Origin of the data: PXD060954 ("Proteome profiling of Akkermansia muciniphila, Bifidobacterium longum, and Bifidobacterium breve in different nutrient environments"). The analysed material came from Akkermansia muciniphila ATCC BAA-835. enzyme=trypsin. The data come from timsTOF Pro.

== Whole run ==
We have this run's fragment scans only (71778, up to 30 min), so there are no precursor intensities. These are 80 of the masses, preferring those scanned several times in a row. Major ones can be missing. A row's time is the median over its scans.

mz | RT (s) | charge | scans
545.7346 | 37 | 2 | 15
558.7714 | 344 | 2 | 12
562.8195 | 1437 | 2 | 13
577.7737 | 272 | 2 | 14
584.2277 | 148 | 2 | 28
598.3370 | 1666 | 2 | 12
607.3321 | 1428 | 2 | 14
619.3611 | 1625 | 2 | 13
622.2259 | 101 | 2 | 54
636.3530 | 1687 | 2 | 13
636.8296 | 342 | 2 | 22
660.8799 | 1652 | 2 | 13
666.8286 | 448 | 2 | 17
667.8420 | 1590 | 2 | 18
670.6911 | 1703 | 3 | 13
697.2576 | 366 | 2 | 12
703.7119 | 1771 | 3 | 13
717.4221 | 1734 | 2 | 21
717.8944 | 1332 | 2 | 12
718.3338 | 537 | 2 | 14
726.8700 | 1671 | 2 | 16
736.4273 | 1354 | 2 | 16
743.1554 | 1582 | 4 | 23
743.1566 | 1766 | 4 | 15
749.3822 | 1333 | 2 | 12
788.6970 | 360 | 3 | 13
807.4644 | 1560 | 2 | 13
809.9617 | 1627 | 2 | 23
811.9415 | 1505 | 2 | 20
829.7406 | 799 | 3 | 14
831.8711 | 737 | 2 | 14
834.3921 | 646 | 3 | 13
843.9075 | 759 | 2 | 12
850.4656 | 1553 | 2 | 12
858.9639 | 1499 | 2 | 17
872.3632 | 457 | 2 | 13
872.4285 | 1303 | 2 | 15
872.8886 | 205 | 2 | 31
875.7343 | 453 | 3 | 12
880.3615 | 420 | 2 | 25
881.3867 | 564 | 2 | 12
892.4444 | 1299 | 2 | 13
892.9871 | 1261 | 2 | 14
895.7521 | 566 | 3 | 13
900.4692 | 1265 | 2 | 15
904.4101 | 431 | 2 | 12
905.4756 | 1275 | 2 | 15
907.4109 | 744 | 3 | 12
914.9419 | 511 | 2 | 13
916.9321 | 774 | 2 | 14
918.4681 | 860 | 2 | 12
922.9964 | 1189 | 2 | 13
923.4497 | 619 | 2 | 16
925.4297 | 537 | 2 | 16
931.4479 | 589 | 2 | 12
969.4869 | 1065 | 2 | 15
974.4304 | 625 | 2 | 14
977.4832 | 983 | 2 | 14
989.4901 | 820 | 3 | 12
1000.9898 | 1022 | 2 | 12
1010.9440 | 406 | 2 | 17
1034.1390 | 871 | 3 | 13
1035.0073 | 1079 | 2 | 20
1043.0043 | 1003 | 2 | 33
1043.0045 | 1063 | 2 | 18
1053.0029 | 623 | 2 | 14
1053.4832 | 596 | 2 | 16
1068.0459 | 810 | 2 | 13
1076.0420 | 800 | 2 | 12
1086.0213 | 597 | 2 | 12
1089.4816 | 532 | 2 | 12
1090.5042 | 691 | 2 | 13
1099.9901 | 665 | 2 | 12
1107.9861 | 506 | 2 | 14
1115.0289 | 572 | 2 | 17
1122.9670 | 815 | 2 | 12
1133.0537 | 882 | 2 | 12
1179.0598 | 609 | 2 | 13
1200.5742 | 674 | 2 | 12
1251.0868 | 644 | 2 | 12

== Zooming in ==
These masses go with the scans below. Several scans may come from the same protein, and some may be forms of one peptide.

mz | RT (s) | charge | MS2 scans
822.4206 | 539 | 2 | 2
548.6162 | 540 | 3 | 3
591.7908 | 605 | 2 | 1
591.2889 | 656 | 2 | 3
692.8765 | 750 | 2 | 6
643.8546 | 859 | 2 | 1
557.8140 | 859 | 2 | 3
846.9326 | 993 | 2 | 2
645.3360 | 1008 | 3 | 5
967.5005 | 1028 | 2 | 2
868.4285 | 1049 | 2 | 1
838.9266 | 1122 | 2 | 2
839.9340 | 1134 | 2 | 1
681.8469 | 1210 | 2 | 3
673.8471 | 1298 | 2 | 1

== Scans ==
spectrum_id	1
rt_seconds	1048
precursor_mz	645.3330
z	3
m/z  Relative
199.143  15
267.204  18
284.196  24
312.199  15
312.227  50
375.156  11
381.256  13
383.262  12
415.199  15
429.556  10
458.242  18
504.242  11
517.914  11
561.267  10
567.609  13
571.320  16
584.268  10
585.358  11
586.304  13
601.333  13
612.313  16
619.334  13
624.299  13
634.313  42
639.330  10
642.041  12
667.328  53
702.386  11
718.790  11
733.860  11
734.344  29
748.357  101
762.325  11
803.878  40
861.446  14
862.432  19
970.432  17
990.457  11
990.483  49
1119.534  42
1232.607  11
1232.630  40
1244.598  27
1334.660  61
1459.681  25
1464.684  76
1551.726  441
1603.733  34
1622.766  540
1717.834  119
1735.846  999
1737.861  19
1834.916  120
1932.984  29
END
Proposed sequence: VVIASMTIEEINSDREK, 99%
Marked peaks:
199.143,b2
284.196,internal VIA
312.227,b3
383.262,b4
601.333,b6
612.313,y16+++
634.313,y5
639.330,parent-H2O+++
667.328,y11++
702.386,b7
748.357,y6
861.446,y7
990.483,y8
1119.534,y9
1232.607,y10
1464.684,y12
1551.726,y13
1622.766,y14
1717.834,y15-H2O
1735.846,y15
1834.916,y16

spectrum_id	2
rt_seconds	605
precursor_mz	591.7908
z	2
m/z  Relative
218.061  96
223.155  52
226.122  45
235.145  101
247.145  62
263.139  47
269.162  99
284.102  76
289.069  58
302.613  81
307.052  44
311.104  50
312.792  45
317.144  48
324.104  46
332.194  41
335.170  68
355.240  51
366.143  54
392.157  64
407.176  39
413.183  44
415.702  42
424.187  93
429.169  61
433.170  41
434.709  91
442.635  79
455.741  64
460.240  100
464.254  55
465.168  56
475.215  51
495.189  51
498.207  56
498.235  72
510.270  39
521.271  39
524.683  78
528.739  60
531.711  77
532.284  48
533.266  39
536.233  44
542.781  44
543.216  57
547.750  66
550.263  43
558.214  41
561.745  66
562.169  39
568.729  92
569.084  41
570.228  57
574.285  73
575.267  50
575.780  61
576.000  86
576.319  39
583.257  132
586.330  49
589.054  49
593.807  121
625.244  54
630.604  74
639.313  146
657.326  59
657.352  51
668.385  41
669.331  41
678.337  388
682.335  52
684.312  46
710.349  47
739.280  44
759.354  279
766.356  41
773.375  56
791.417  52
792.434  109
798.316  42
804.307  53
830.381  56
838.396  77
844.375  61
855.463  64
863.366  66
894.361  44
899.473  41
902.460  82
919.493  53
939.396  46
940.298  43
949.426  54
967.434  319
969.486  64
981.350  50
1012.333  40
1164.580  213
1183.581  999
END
Proposed sequence: TLEEAYQAEK isolated at M+1, 50%
Marked peaks:
475.215,y8-H2O++
838.396,y7
949.426,y8-H2O
967.434,y8

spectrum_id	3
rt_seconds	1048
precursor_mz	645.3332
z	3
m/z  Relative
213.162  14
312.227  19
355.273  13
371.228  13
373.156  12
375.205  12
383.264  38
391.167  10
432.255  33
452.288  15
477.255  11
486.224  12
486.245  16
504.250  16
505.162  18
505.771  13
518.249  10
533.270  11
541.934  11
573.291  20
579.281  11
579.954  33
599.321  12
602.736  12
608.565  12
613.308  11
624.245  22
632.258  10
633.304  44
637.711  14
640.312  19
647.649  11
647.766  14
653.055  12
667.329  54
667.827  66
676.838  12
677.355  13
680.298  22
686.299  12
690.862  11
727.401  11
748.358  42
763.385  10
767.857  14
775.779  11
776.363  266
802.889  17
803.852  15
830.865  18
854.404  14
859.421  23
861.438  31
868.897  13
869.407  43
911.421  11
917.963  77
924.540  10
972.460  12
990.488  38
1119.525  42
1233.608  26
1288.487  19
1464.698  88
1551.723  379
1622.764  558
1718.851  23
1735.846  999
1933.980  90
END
Same precursor as scan 1 and at about the same time. Shared peaks include that scan's y7, y8, y9, y11++, y12, y13, y14 and y15.
Proposed sequence: VVIASMTIEEINSDREK, 99%
Marked peaks:
312.227,b3
371.228,internal VIAS
383.264,b4
432.255,y3
452.288,b5-H2O
667.329,y11++
667.827,y11++ isotope
748.358,y6
767.857,y13-NH3++
776.363,y13++
802.889,y14-H2O++
859.421,y15-H2O++
861.438,y7
917.963,y16++
972.460,y8-H2O
990.488,y8
1119.525,y9
1464.698,y12
1551.723,y13
1622.764,y14
1735.846,y15
1933.980,parent

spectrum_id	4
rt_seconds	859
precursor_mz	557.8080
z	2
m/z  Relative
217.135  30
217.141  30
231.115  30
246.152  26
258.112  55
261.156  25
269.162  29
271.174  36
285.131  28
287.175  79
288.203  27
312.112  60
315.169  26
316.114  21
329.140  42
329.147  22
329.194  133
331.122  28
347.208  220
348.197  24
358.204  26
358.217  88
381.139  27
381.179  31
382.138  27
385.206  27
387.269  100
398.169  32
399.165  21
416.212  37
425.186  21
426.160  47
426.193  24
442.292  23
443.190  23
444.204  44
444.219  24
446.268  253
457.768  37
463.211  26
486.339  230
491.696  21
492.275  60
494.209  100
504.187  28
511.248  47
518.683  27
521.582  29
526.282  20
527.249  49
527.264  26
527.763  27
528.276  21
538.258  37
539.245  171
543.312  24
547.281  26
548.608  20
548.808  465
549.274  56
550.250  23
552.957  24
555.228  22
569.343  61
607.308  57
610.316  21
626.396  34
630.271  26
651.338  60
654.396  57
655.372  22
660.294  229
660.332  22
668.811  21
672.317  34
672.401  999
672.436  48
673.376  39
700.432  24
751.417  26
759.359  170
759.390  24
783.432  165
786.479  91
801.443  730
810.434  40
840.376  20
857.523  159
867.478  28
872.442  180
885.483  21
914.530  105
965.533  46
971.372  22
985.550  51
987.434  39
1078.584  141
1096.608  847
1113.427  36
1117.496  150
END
Proposed sequence: QEANILVTAR, 90%
Marked peaks:
246.152,y2
258.112,b2
271.174,y5-H2O++
329.147,b3
329.194,y3-H2O
347.208,y3
425.186,b4-H2O
426.160,b4-NH3
443.190,b4
446.268,y4
538.258,b5-H2O
539.245,b5-NH3
548.808,parent-H2O++
651.338,b6-H2O
672.436,y6
786.479,y7
857.523,y8

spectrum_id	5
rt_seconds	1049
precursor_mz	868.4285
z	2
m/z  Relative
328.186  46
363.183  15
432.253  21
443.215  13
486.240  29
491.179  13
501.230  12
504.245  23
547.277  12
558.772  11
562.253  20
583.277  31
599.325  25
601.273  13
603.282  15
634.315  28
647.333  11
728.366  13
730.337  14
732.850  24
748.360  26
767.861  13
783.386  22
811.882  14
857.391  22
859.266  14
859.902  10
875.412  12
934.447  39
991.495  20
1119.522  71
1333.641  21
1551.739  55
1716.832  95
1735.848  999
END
Compared with scan 1, the neutral mass is about 198.13 Da lighter. The peaks in common include scan 1's y5, y6, y9 and y13. Moved by the same mass: scan 1's b7 to 504.245 (b5 here).
Proposed sequence: IASMTIEEINSDREK, 99%
Marked peaks:
432.253,y3
486.240,b5-H2O
504.245,b5
547.277,y4
599.325,b6-H2O
634.315,y5
728.366,b7-H2O
730.337,y6-H2O
732.850,y12++
748.360,y6
767.861,y13-NH3++
811.882,y14++
857.391,b8-H2O
859.902,parent-NH3++
875.412,b8
1119.522,y9
1333.641,y11
1551.739,y13
1735.848,parent

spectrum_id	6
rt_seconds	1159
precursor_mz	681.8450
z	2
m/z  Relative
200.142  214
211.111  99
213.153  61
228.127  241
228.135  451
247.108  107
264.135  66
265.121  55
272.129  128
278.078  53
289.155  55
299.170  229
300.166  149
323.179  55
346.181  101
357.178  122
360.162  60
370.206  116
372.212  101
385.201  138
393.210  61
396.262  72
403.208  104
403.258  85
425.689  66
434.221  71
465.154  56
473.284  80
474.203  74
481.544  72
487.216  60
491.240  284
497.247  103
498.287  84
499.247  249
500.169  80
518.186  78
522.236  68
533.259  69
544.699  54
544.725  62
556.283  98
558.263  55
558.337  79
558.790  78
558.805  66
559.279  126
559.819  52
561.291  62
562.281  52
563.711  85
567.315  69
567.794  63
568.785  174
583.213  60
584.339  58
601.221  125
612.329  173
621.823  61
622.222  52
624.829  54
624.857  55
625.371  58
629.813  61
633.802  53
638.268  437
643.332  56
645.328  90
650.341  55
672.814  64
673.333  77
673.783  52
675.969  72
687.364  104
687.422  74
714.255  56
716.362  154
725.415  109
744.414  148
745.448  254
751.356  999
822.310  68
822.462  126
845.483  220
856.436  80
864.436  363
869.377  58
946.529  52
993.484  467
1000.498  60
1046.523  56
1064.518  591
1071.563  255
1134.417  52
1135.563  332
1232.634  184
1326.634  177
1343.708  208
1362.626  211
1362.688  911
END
Proposed sequence: NLAAEIIM(ox)GQMR, 99%
Marked peaks:
200.142,a2
211.111,b2-NH3
228.135,b2
299.170,b3
370.206,b4
434.221,y3
491.240,y4
497.247,y8++
499.247,b5
559.279,y10-H2O++
584.339,a6
612.329,b6
624.829,y11++
638.268,y5
673.333,parent-NH3++
725.415,b7
751.356,y6
864.436,y7
993.484,y8
1046.523,y9-H2O
1064.518,y9
1071.563,y10-CH4SO
1135.563,y10
1362.688,parent

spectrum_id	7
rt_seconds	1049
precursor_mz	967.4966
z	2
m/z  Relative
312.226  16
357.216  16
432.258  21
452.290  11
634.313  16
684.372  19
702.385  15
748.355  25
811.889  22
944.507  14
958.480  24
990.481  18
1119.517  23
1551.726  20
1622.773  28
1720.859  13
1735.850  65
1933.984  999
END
The same neutral mass as scan 3, in a different charge state and at about the same time. The peaks in common include that scan's b3, y3, y6, y8, y9, y13, y14 and y15.
Proposed sequence: VVIASMTIEEINSDREK, 99%
Marked peaks:
312.226,b3
432.258,y3
452.290,b5-H2O
634.313,y5
684.372,b7-H2O
702.385,b7
748.355,y6
811.889,y14++
944.507,b9
958.480,parent-H2O++
990.481,y8
1119.517,y9
1551.726,y13
1622.773,y14
1735.850,y15
1933.984,parent

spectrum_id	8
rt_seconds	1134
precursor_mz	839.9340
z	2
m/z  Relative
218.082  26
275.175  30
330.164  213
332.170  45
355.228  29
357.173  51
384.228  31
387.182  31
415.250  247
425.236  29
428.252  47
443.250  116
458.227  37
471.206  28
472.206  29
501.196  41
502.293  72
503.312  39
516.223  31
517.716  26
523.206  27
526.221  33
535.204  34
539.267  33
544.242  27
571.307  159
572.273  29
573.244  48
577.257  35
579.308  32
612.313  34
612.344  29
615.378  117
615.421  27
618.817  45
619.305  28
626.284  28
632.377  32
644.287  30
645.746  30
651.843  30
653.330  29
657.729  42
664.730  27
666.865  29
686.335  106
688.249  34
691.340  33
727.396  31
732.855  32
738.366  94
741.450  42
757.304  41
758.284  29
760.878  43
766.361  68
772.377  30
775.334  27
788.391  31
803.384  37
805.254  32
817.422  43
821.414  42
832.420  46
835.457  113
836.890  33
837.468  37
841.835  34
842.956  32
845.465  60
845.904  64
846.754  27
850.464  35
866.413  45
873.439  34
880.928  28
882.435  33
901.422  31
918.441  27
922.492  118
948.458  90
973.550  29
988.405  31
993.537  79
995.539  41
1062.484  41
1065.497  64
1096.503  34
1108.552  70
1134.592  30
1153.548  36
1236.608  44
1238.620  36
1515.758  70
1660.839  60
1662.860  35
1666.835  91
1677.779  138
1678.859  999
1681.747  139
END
Proposed sequence: ITDIQDASGYINALGK, 99%
Marked peaks:
330.164,b3
357.173,internal DIQ
415.250,a4
425.236,b4-H2O
443.250,b4
502.293,y5
571.307,b5
615.378,y6
618.817,y12++
686.335,b6
732.855,y14++
835.457,y8
901.422,b9
922.492,y9
993.537,y10
1108.552,y11
1236.608,y12
1515.758,b15-NH3
1678.859,parent

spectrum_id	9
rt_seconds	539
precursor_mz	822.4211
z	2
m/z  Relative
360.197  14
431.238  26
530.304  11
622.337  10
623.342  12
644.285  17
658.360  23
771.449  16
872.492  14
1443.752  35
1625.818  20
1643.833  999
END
Proposed sequence: AEAEKDQTIQVANAR, 90%
Marked peaks:
360.197,y3
431.238,y4
530.304,y5
622.337,y11++
644.285,b6
658.360,y6
771.449,y7
872.492,y8
1443.752,y13
1643.833,parent

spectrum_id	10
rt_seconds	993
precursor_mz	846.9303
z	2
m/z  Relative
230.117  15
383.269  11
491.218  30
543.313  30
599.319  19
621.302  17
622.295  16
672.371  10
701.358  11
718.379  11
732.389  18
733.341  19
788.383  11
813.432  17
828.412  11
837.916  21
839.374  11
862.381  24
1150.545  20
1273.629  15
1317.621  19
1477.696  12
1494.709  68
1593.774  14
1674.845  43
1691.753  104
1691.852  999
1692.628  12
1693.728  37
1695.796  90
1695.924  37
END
Against scan 1, the neutral mass is about 241.13 Da lighter. Shared peaks include scan 1's b4. Moved by the same mass: scan 1's y15 to 1494.709 (y13 here), y16 to 1593.774 (y14 here).
Proposed sequence: VVIASM(ox)TIEEINSDR, 90%
Marked peaks:
383.269,b4
491.218,y4
599.319,b6-H2O
718.379,b7
733.341,y6
788.383,y14-H2O++
837.916,parent-H2O++
862.381,y7
1317.621,y12-CH4SO
1477.696,y13-NH3
1494.709,y13
1593.774,y14

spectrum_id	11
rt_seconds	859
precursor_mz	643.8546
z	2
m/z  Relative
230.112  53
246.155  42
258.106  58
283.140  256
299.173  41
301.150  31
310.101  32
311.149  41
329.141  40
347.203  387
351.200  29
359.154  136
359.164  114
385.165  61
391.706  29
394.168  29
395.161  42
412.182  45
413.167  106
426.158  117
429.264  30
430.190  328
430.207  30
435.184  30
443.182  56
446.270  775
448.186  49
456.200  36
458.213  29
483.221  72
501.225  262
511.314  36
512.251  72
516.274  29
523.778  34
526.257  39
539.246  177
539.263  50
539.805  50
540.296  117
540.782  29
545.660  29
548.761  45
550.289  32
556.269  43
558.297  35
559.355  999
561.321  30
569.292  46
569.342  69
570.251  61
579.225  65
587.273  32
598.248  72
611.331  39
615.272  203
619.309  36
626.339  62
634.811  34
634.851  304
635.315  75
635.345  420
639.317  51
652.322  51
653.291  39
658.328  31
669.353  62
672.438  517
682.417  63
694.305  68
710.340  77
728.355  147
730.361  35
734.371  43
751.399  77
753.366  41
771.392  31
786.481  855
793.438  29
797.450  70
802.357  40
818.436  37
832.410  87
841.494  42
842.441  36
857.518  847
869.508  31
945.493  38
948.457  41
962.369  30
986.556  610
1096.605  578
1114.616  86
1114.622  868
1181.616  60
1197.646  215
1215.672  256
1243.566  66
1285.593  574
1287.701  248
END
Against scan 4, the neutral mass is about 172.09 Da heavier. The peaks in common include scan 4's y2, y3, y4, y6, y7 and y8. Shifted by that mass: scan 4's b4 to 615.272 (b6 here).
Proposed sequence: ATQEANILVTAR, 99%
Marked peaks:
230.112,internal TQ
246.155,y2
258.106,internal QE
283.140,b3-H2O
299.173,internal ANI
301.150,b3
347.203,y3
359.154,internal TQE
412.182,b4-H2O
413.167,b4-NH3
429.264,y8++
430.190,b4
446.270,y4
483.221,b5-H2O
501.225,b5
559.355,y5
587.273,a6
598.248,b6-NH3
615.272,b6
634.851,parent-H2O++
635.345,parent-NH3++
672.438,y6
710.340,b7-H2O
728.355,b7
786.481,y7
857.518,y8
986.556,y9
1096.605,y10-H2O
1114.622,y10
1197.646,y11-H2O
1215.672,y11

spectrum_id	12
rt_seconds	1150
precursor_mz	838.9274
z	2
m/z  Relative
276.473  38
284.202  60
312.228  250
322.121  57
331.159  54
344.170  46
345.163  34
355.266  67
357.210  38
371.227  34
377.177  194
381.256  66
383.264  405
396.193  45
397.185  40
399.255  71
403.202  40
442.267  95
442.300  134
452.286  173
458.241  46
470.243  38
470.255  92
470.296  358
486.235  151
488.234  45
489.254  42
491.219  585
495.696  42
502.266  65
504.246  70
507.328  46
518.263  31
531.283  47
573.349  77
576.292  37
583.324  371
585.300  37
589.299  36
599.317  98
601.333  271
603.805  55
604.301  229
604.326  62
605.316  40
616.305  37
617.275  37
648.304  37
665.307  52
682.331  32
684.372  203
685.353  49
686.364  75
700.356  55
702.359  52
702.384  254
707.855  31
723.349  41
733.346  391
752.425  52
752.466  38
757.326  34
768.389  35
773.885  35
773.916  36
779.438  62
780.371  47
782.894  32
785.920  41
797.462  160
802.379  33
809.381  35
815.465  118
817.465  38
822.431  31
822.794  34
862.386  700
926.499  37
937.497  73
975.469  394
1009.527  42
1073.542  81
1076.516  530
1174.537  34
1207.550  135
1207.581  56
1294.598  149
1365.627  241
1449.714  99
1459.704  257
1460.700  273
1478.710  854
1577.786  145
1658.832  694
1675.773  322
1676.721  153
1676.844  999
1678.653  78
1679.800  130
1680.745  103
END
Relative to scan 10, the neutral mass is about 16.01 Da lighter. Recurring here: scan 10's b4, y4, y6 and y7. Moved by the same mass: scan 10's b7 to 702.384, y13 to 1478.710, y14 to 1577.786.
Proposed sequence: VVIASMTIEEINSDR, 99%
Marked peaks:
312.228,b3
355.266,a4
371.227,internal VIAS
377.177,y3
383.264,b4
403.202,internal IASM
442.300,a5
452.286,b5-H2O
470.296,b5
488.234,y8++
491.219,y4
583.324,b6-H2O
601.333,b6
604.301,y5
684.372,b7-H2O
702.384,b7
733.346,y6
797.462,b8-H2O
815.465,b8
862.386,y7
926.499,b9-H2O
975.469,y8
1073.542,b10
1076.516,y9
1207.550,y10
1294.598,y11
1365.627,y12
1460.700,y13-H2O
1478.710,y13
1577.786,y14
1676.844,parent

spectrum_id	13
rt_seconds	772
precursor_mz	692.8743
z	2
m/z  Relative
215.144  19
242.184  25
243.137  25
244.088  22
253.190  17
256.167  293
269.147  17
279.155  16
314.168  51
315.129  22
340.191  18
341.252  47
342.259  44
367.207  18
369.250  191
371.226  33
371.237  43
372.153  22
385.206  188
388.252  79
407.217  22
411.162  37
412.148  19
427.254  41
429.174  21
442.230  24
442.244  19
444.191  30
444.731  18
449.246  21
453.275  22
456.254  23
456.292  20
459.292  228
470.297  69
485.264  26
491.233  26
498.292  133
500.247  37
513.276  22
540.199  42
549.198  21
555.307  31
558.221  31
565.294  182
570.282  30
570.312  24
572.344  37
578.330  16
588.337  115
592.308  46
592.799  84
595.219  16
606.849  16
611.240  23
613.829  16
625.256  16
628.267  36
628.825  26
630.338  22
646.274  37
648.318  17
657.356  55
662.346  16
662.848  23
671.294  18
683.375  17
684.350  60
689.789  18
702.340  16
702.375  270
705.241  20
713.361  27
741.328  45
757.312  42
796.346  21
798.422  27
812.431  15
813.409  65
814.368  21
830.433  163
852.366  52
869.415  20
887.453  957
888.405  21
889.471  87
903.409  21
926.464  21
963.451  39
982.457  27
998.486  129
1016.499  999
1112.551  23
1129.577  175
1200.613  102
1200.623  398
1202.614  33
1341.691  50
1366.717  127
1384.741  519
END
Proposed sequence: AIAIEGQNEAQIK, 99%
Marked peaks:
242.184,y2-H2O
256.167,b3
314.168,internal AIE
315.129,internal EGQ
341.252,a4
369.250,b4
371.226,y3-NH3
372.153,internal QNE
388.252,y3
427.254,internal IAIE
429.174,internal EGQN
442.230,internal EAQI
459.292,y4
470.297,a5
498.292,b5
500.247,y9-NH3++
555.307,b6
565.294,y10++
588.337,y5
592.308,y11-NH3++
657.356,y12++
683.375,b7
684.350,parent-NH3++
702.375,y6
812.431,y7-H2O
813.409,y7-NH3
830.433,y7
887.453,y8
926.464,b9
998.486,y9-H2O
1016.499,y9
1112.551,y10-NH3
1129.577,y10
1200.623,y11
1384.741,parent

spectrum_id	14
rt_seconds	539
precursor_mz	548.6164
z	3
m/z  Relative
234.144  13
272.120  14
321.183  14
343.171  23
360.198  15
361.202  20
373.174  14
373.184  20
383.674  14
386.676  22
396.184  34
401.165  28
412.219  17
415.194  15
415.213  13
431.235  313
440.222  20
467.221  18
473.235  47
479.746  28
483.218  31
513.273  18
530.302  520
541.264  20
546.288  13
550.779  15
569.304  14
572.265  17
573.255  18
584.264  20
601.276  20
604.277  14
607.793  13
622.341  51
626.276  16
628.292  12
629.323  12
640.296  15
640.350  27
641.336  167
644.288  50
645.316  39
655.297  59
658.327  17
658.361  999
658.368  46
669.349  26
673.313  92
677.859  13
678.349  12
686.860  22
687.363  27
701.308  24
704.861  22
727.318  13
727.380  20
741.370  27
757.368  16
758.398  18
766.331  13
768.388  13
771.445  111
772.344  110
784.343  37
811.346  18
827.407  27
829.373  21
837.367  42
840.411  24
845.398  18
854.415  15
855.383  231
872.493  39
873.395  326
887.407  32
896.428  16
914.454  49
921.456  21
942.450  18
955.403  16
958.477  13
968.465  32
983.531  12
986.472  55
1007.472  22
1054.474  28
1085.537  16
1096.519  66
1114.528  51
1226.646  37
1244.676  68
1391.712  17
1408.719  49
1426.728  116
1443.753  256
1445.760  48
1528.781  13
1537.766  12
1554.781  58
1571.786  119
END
The same neutral mass as scan 9, in a different charge state and at about the same time. Shared peaks include that scan's y3, y4, y5, y6, y7, y8, y11++ and y13.
Proposed sequence: AEAEKDQTIQVANAR, 99%
Marked peaks:
272.120,b3
343.171,y3-NH3
360.198,y3
373.174,a4
386.676,b7++
401.165,b4
431.235,y4
473.235,internal KDQT
513.273,y5-NH3
530.302,y5
622.341,y11++
626.276,b6-H2O
641.336,y6-NH3
644.288,b6
658.361,y6
677.859,y12-H2O++
678.349,y12-NH3++
686.860,y12++
687.363,y12++ isotope
771.445,y7
772.344,b7
845.398,a8
855.383,b8-H2O
872.493,y8
873.395,b8
958.477,a9
968.465,b9-H2O
983.531,y9-NH3
986.472,b9
1096.519,b10-H2O
1114.528,b10
1226.646,y11-NH3
1426.728,y13-NH3
1443.753,y13
1554.781,y14-H2O

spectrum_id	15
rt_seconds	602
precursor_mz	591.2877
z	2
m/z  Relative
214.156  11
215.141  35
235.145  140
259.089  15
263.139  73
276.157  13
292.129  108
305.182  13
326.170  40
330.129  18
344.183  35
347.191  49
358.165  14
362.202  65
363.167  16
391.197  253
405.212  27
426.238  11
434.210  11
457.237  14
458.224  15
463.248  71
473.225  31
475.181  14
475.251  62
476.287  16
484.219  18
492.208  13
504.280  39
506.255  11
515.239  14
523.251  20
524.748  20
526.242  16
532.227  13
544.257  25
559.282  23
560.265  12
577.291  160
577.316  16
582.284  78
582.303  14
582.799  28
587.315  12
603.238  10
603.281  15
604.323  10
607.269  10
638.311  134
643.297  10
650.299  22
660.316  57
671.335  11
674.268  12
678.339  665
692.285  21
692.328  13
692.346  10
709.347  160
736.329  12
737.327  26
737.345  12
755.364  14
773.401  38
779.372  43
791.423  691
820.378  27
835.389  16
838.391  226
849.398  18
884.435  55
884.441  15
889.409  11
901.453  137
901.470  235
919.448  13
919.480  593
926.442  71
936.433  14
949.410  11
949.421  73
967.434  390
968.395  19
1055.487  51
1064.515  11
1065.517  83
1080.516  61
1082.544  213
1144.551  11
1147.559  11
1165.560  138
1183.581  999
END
Proposed sequence: TLEEAYQAEK, 99%
Marked peaks:
215.141,b2
276.157,y2
326.170,b3-H2O
330.129,internal EEA
344.183,b3
347.191,y3
363.167,internal AYQ
457.237,y4-H2O
458.224,y4-NH3
473.225,b4
475.251,y4
484.219,y8++
492.208,internal EAYQ
526.242,b5-H2O
544.257,b5
582.284,parent-H2O++
638.311,y5
692.328,y6-NH3
709.347,y6
820.378,y7-H2O
835.389,b7
838.391,y7
949.421,y8-H2O
967.434,y8
1080.516,y9
Probably co-isolated: VYQITNTGGTK, 2+, precursor 591.31. Ions: b2 263.139, y3 305.182, y4 362.202, b3 391.197, y5 463.248, b4 504.280, y6 577.291, y7 678.339, y8 791.423, y9 919.480, y10 1082.544

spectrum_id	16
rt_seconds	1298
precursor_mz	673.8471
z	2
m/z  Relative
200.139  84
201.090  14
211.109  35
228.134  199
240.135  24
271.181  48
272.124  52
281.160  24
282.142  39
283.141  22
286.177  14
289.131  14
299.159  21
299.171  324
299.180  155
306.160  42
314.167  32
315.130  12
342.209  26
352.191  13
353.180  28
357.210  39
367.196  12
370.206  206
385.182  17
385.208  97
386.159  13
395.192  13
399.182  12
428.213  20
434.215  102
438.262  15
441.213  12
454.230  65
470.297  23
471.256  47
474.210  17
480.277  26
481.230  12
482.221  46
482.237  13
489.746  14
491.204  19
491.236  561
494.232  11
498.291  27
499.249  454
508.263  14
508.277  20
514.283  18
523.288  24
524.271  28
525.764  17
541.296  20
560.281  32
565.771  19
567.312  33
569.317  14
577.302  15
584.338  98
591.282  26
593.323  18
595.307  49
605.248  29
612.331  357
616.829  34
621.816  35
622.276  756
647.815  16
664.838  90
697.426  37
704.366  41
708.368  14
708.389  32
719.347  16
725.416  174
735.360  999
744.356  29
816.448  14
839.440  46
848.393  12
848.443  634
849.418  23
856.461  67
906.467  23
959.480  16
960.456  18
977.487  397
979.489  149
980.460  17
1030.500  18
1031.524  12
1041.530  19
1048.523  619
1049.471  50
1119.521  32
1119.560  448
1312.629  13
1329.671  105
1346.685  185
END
Against scan 6, this peptide measures about 16.00 Da lighter. Recurring here: that scan's b2, b3, b4, b5, b6, b7, y3 and y4. Shifted by that mass: that scan's y5 to 622.276, y6 to 735.360, y7 to 848.443, y8 to 977.487, y9 to 1048.523.
Proposed sequence: NLAAEIIMGQMR, 99%
Marked peaks:
200.139,a2
211.109,b2-NH3
228.134,b2
272.124,internal AAE
281.160,b3-H2O
282.142,b3-NH3
289.131,y2-NH3
299.171,b3
306.160,y2
314.167,internal AEI
342.209,a4
353.180,b4-NH3
370.206,b4
385.208,internal LAAE
434.215,y3
471.256,a5
474.210,y4-NH3
482.221,b5-NH3
491.236,y4
499.249,b5
560.281,y10++
584.338,a6
595.307,b6-NH3
605.248,y5-NH3
612.331,b6
616.829,y11++
622.276,y5
664.838,parent-H2O++
697.426,a7
708.389,b7-NH3
725.416,b7
735.360,y6
848.443,y7
856.461,b8
959.480,y8-H2O
960.456,y8-NH3
977.487,y8
1041.530,b10
1048.523,y9
1119.560,y10
1346.685,parent

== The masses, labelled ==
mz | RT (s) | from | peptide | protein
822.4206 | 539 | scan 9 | AEAEKDQTIQVANAR | Band 7 protein (B2UPD8)
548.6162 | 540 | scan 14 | AEAEKDQTIQVANAR | Band 7 protein (B2UPD8)
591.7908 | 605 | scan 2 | TLEEAYQAEK isolated at M+1 (only a guess) | Band 7 protein (B2UPD8), if the peptide is right
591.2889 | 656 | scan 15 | TLEEAYQAEK | Band 7 protein (B2UPD8)
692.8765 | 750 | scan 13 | AIAIEGQNEAQIK | Band 7 protein (B2UPD8)
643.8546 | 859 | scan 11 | ATQEANILVTAR | Band 7 protein (B2UPD8)
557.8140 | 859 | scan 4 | QEANILVTAR | Band 7 protein (B2UPD8)
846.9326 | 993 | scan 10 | VVIASM(ox)TIEEINSDR | Band 7 protein (B2UPD8)
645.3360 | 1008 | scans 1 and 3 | VVIASMTIEEINSDREK | Band 7 protein (B2UPD8)
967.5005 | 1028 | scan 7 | VVIASMTIEEINSDREK | Band 7 protein (B2UPD8)
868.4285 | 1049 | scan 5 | IASMTIEEINSDREK | Band 7 protein (B2UPD8)
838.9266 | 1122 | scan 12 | VVIASMTIEEINSDR | Band 7 protein (B2UPD8)
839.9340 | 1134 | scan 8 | ITDIQDASGYINALGK | Band 7 protein (B2UPD8)
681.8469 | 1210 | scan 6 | NLAAEIIM(ox)GQMR | Band 7 protein (B2UPD8)
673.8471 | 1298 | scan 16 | NLAAEIIMGQMR | Band 7 protein (B2UPD8)

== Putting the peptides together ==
- Scans 1, 3, 4, 5, 6, 7, 8, 9, 10, 11, 12, 13, 14, 15 and 16: 10 peptides of Band 7 protein (Amuc_0578, B2UPD8). These scans cover residues 122-150, 175-190, 216-243, 273-282 and 294-305 of its 500 residues. Scan 2 may belong here too.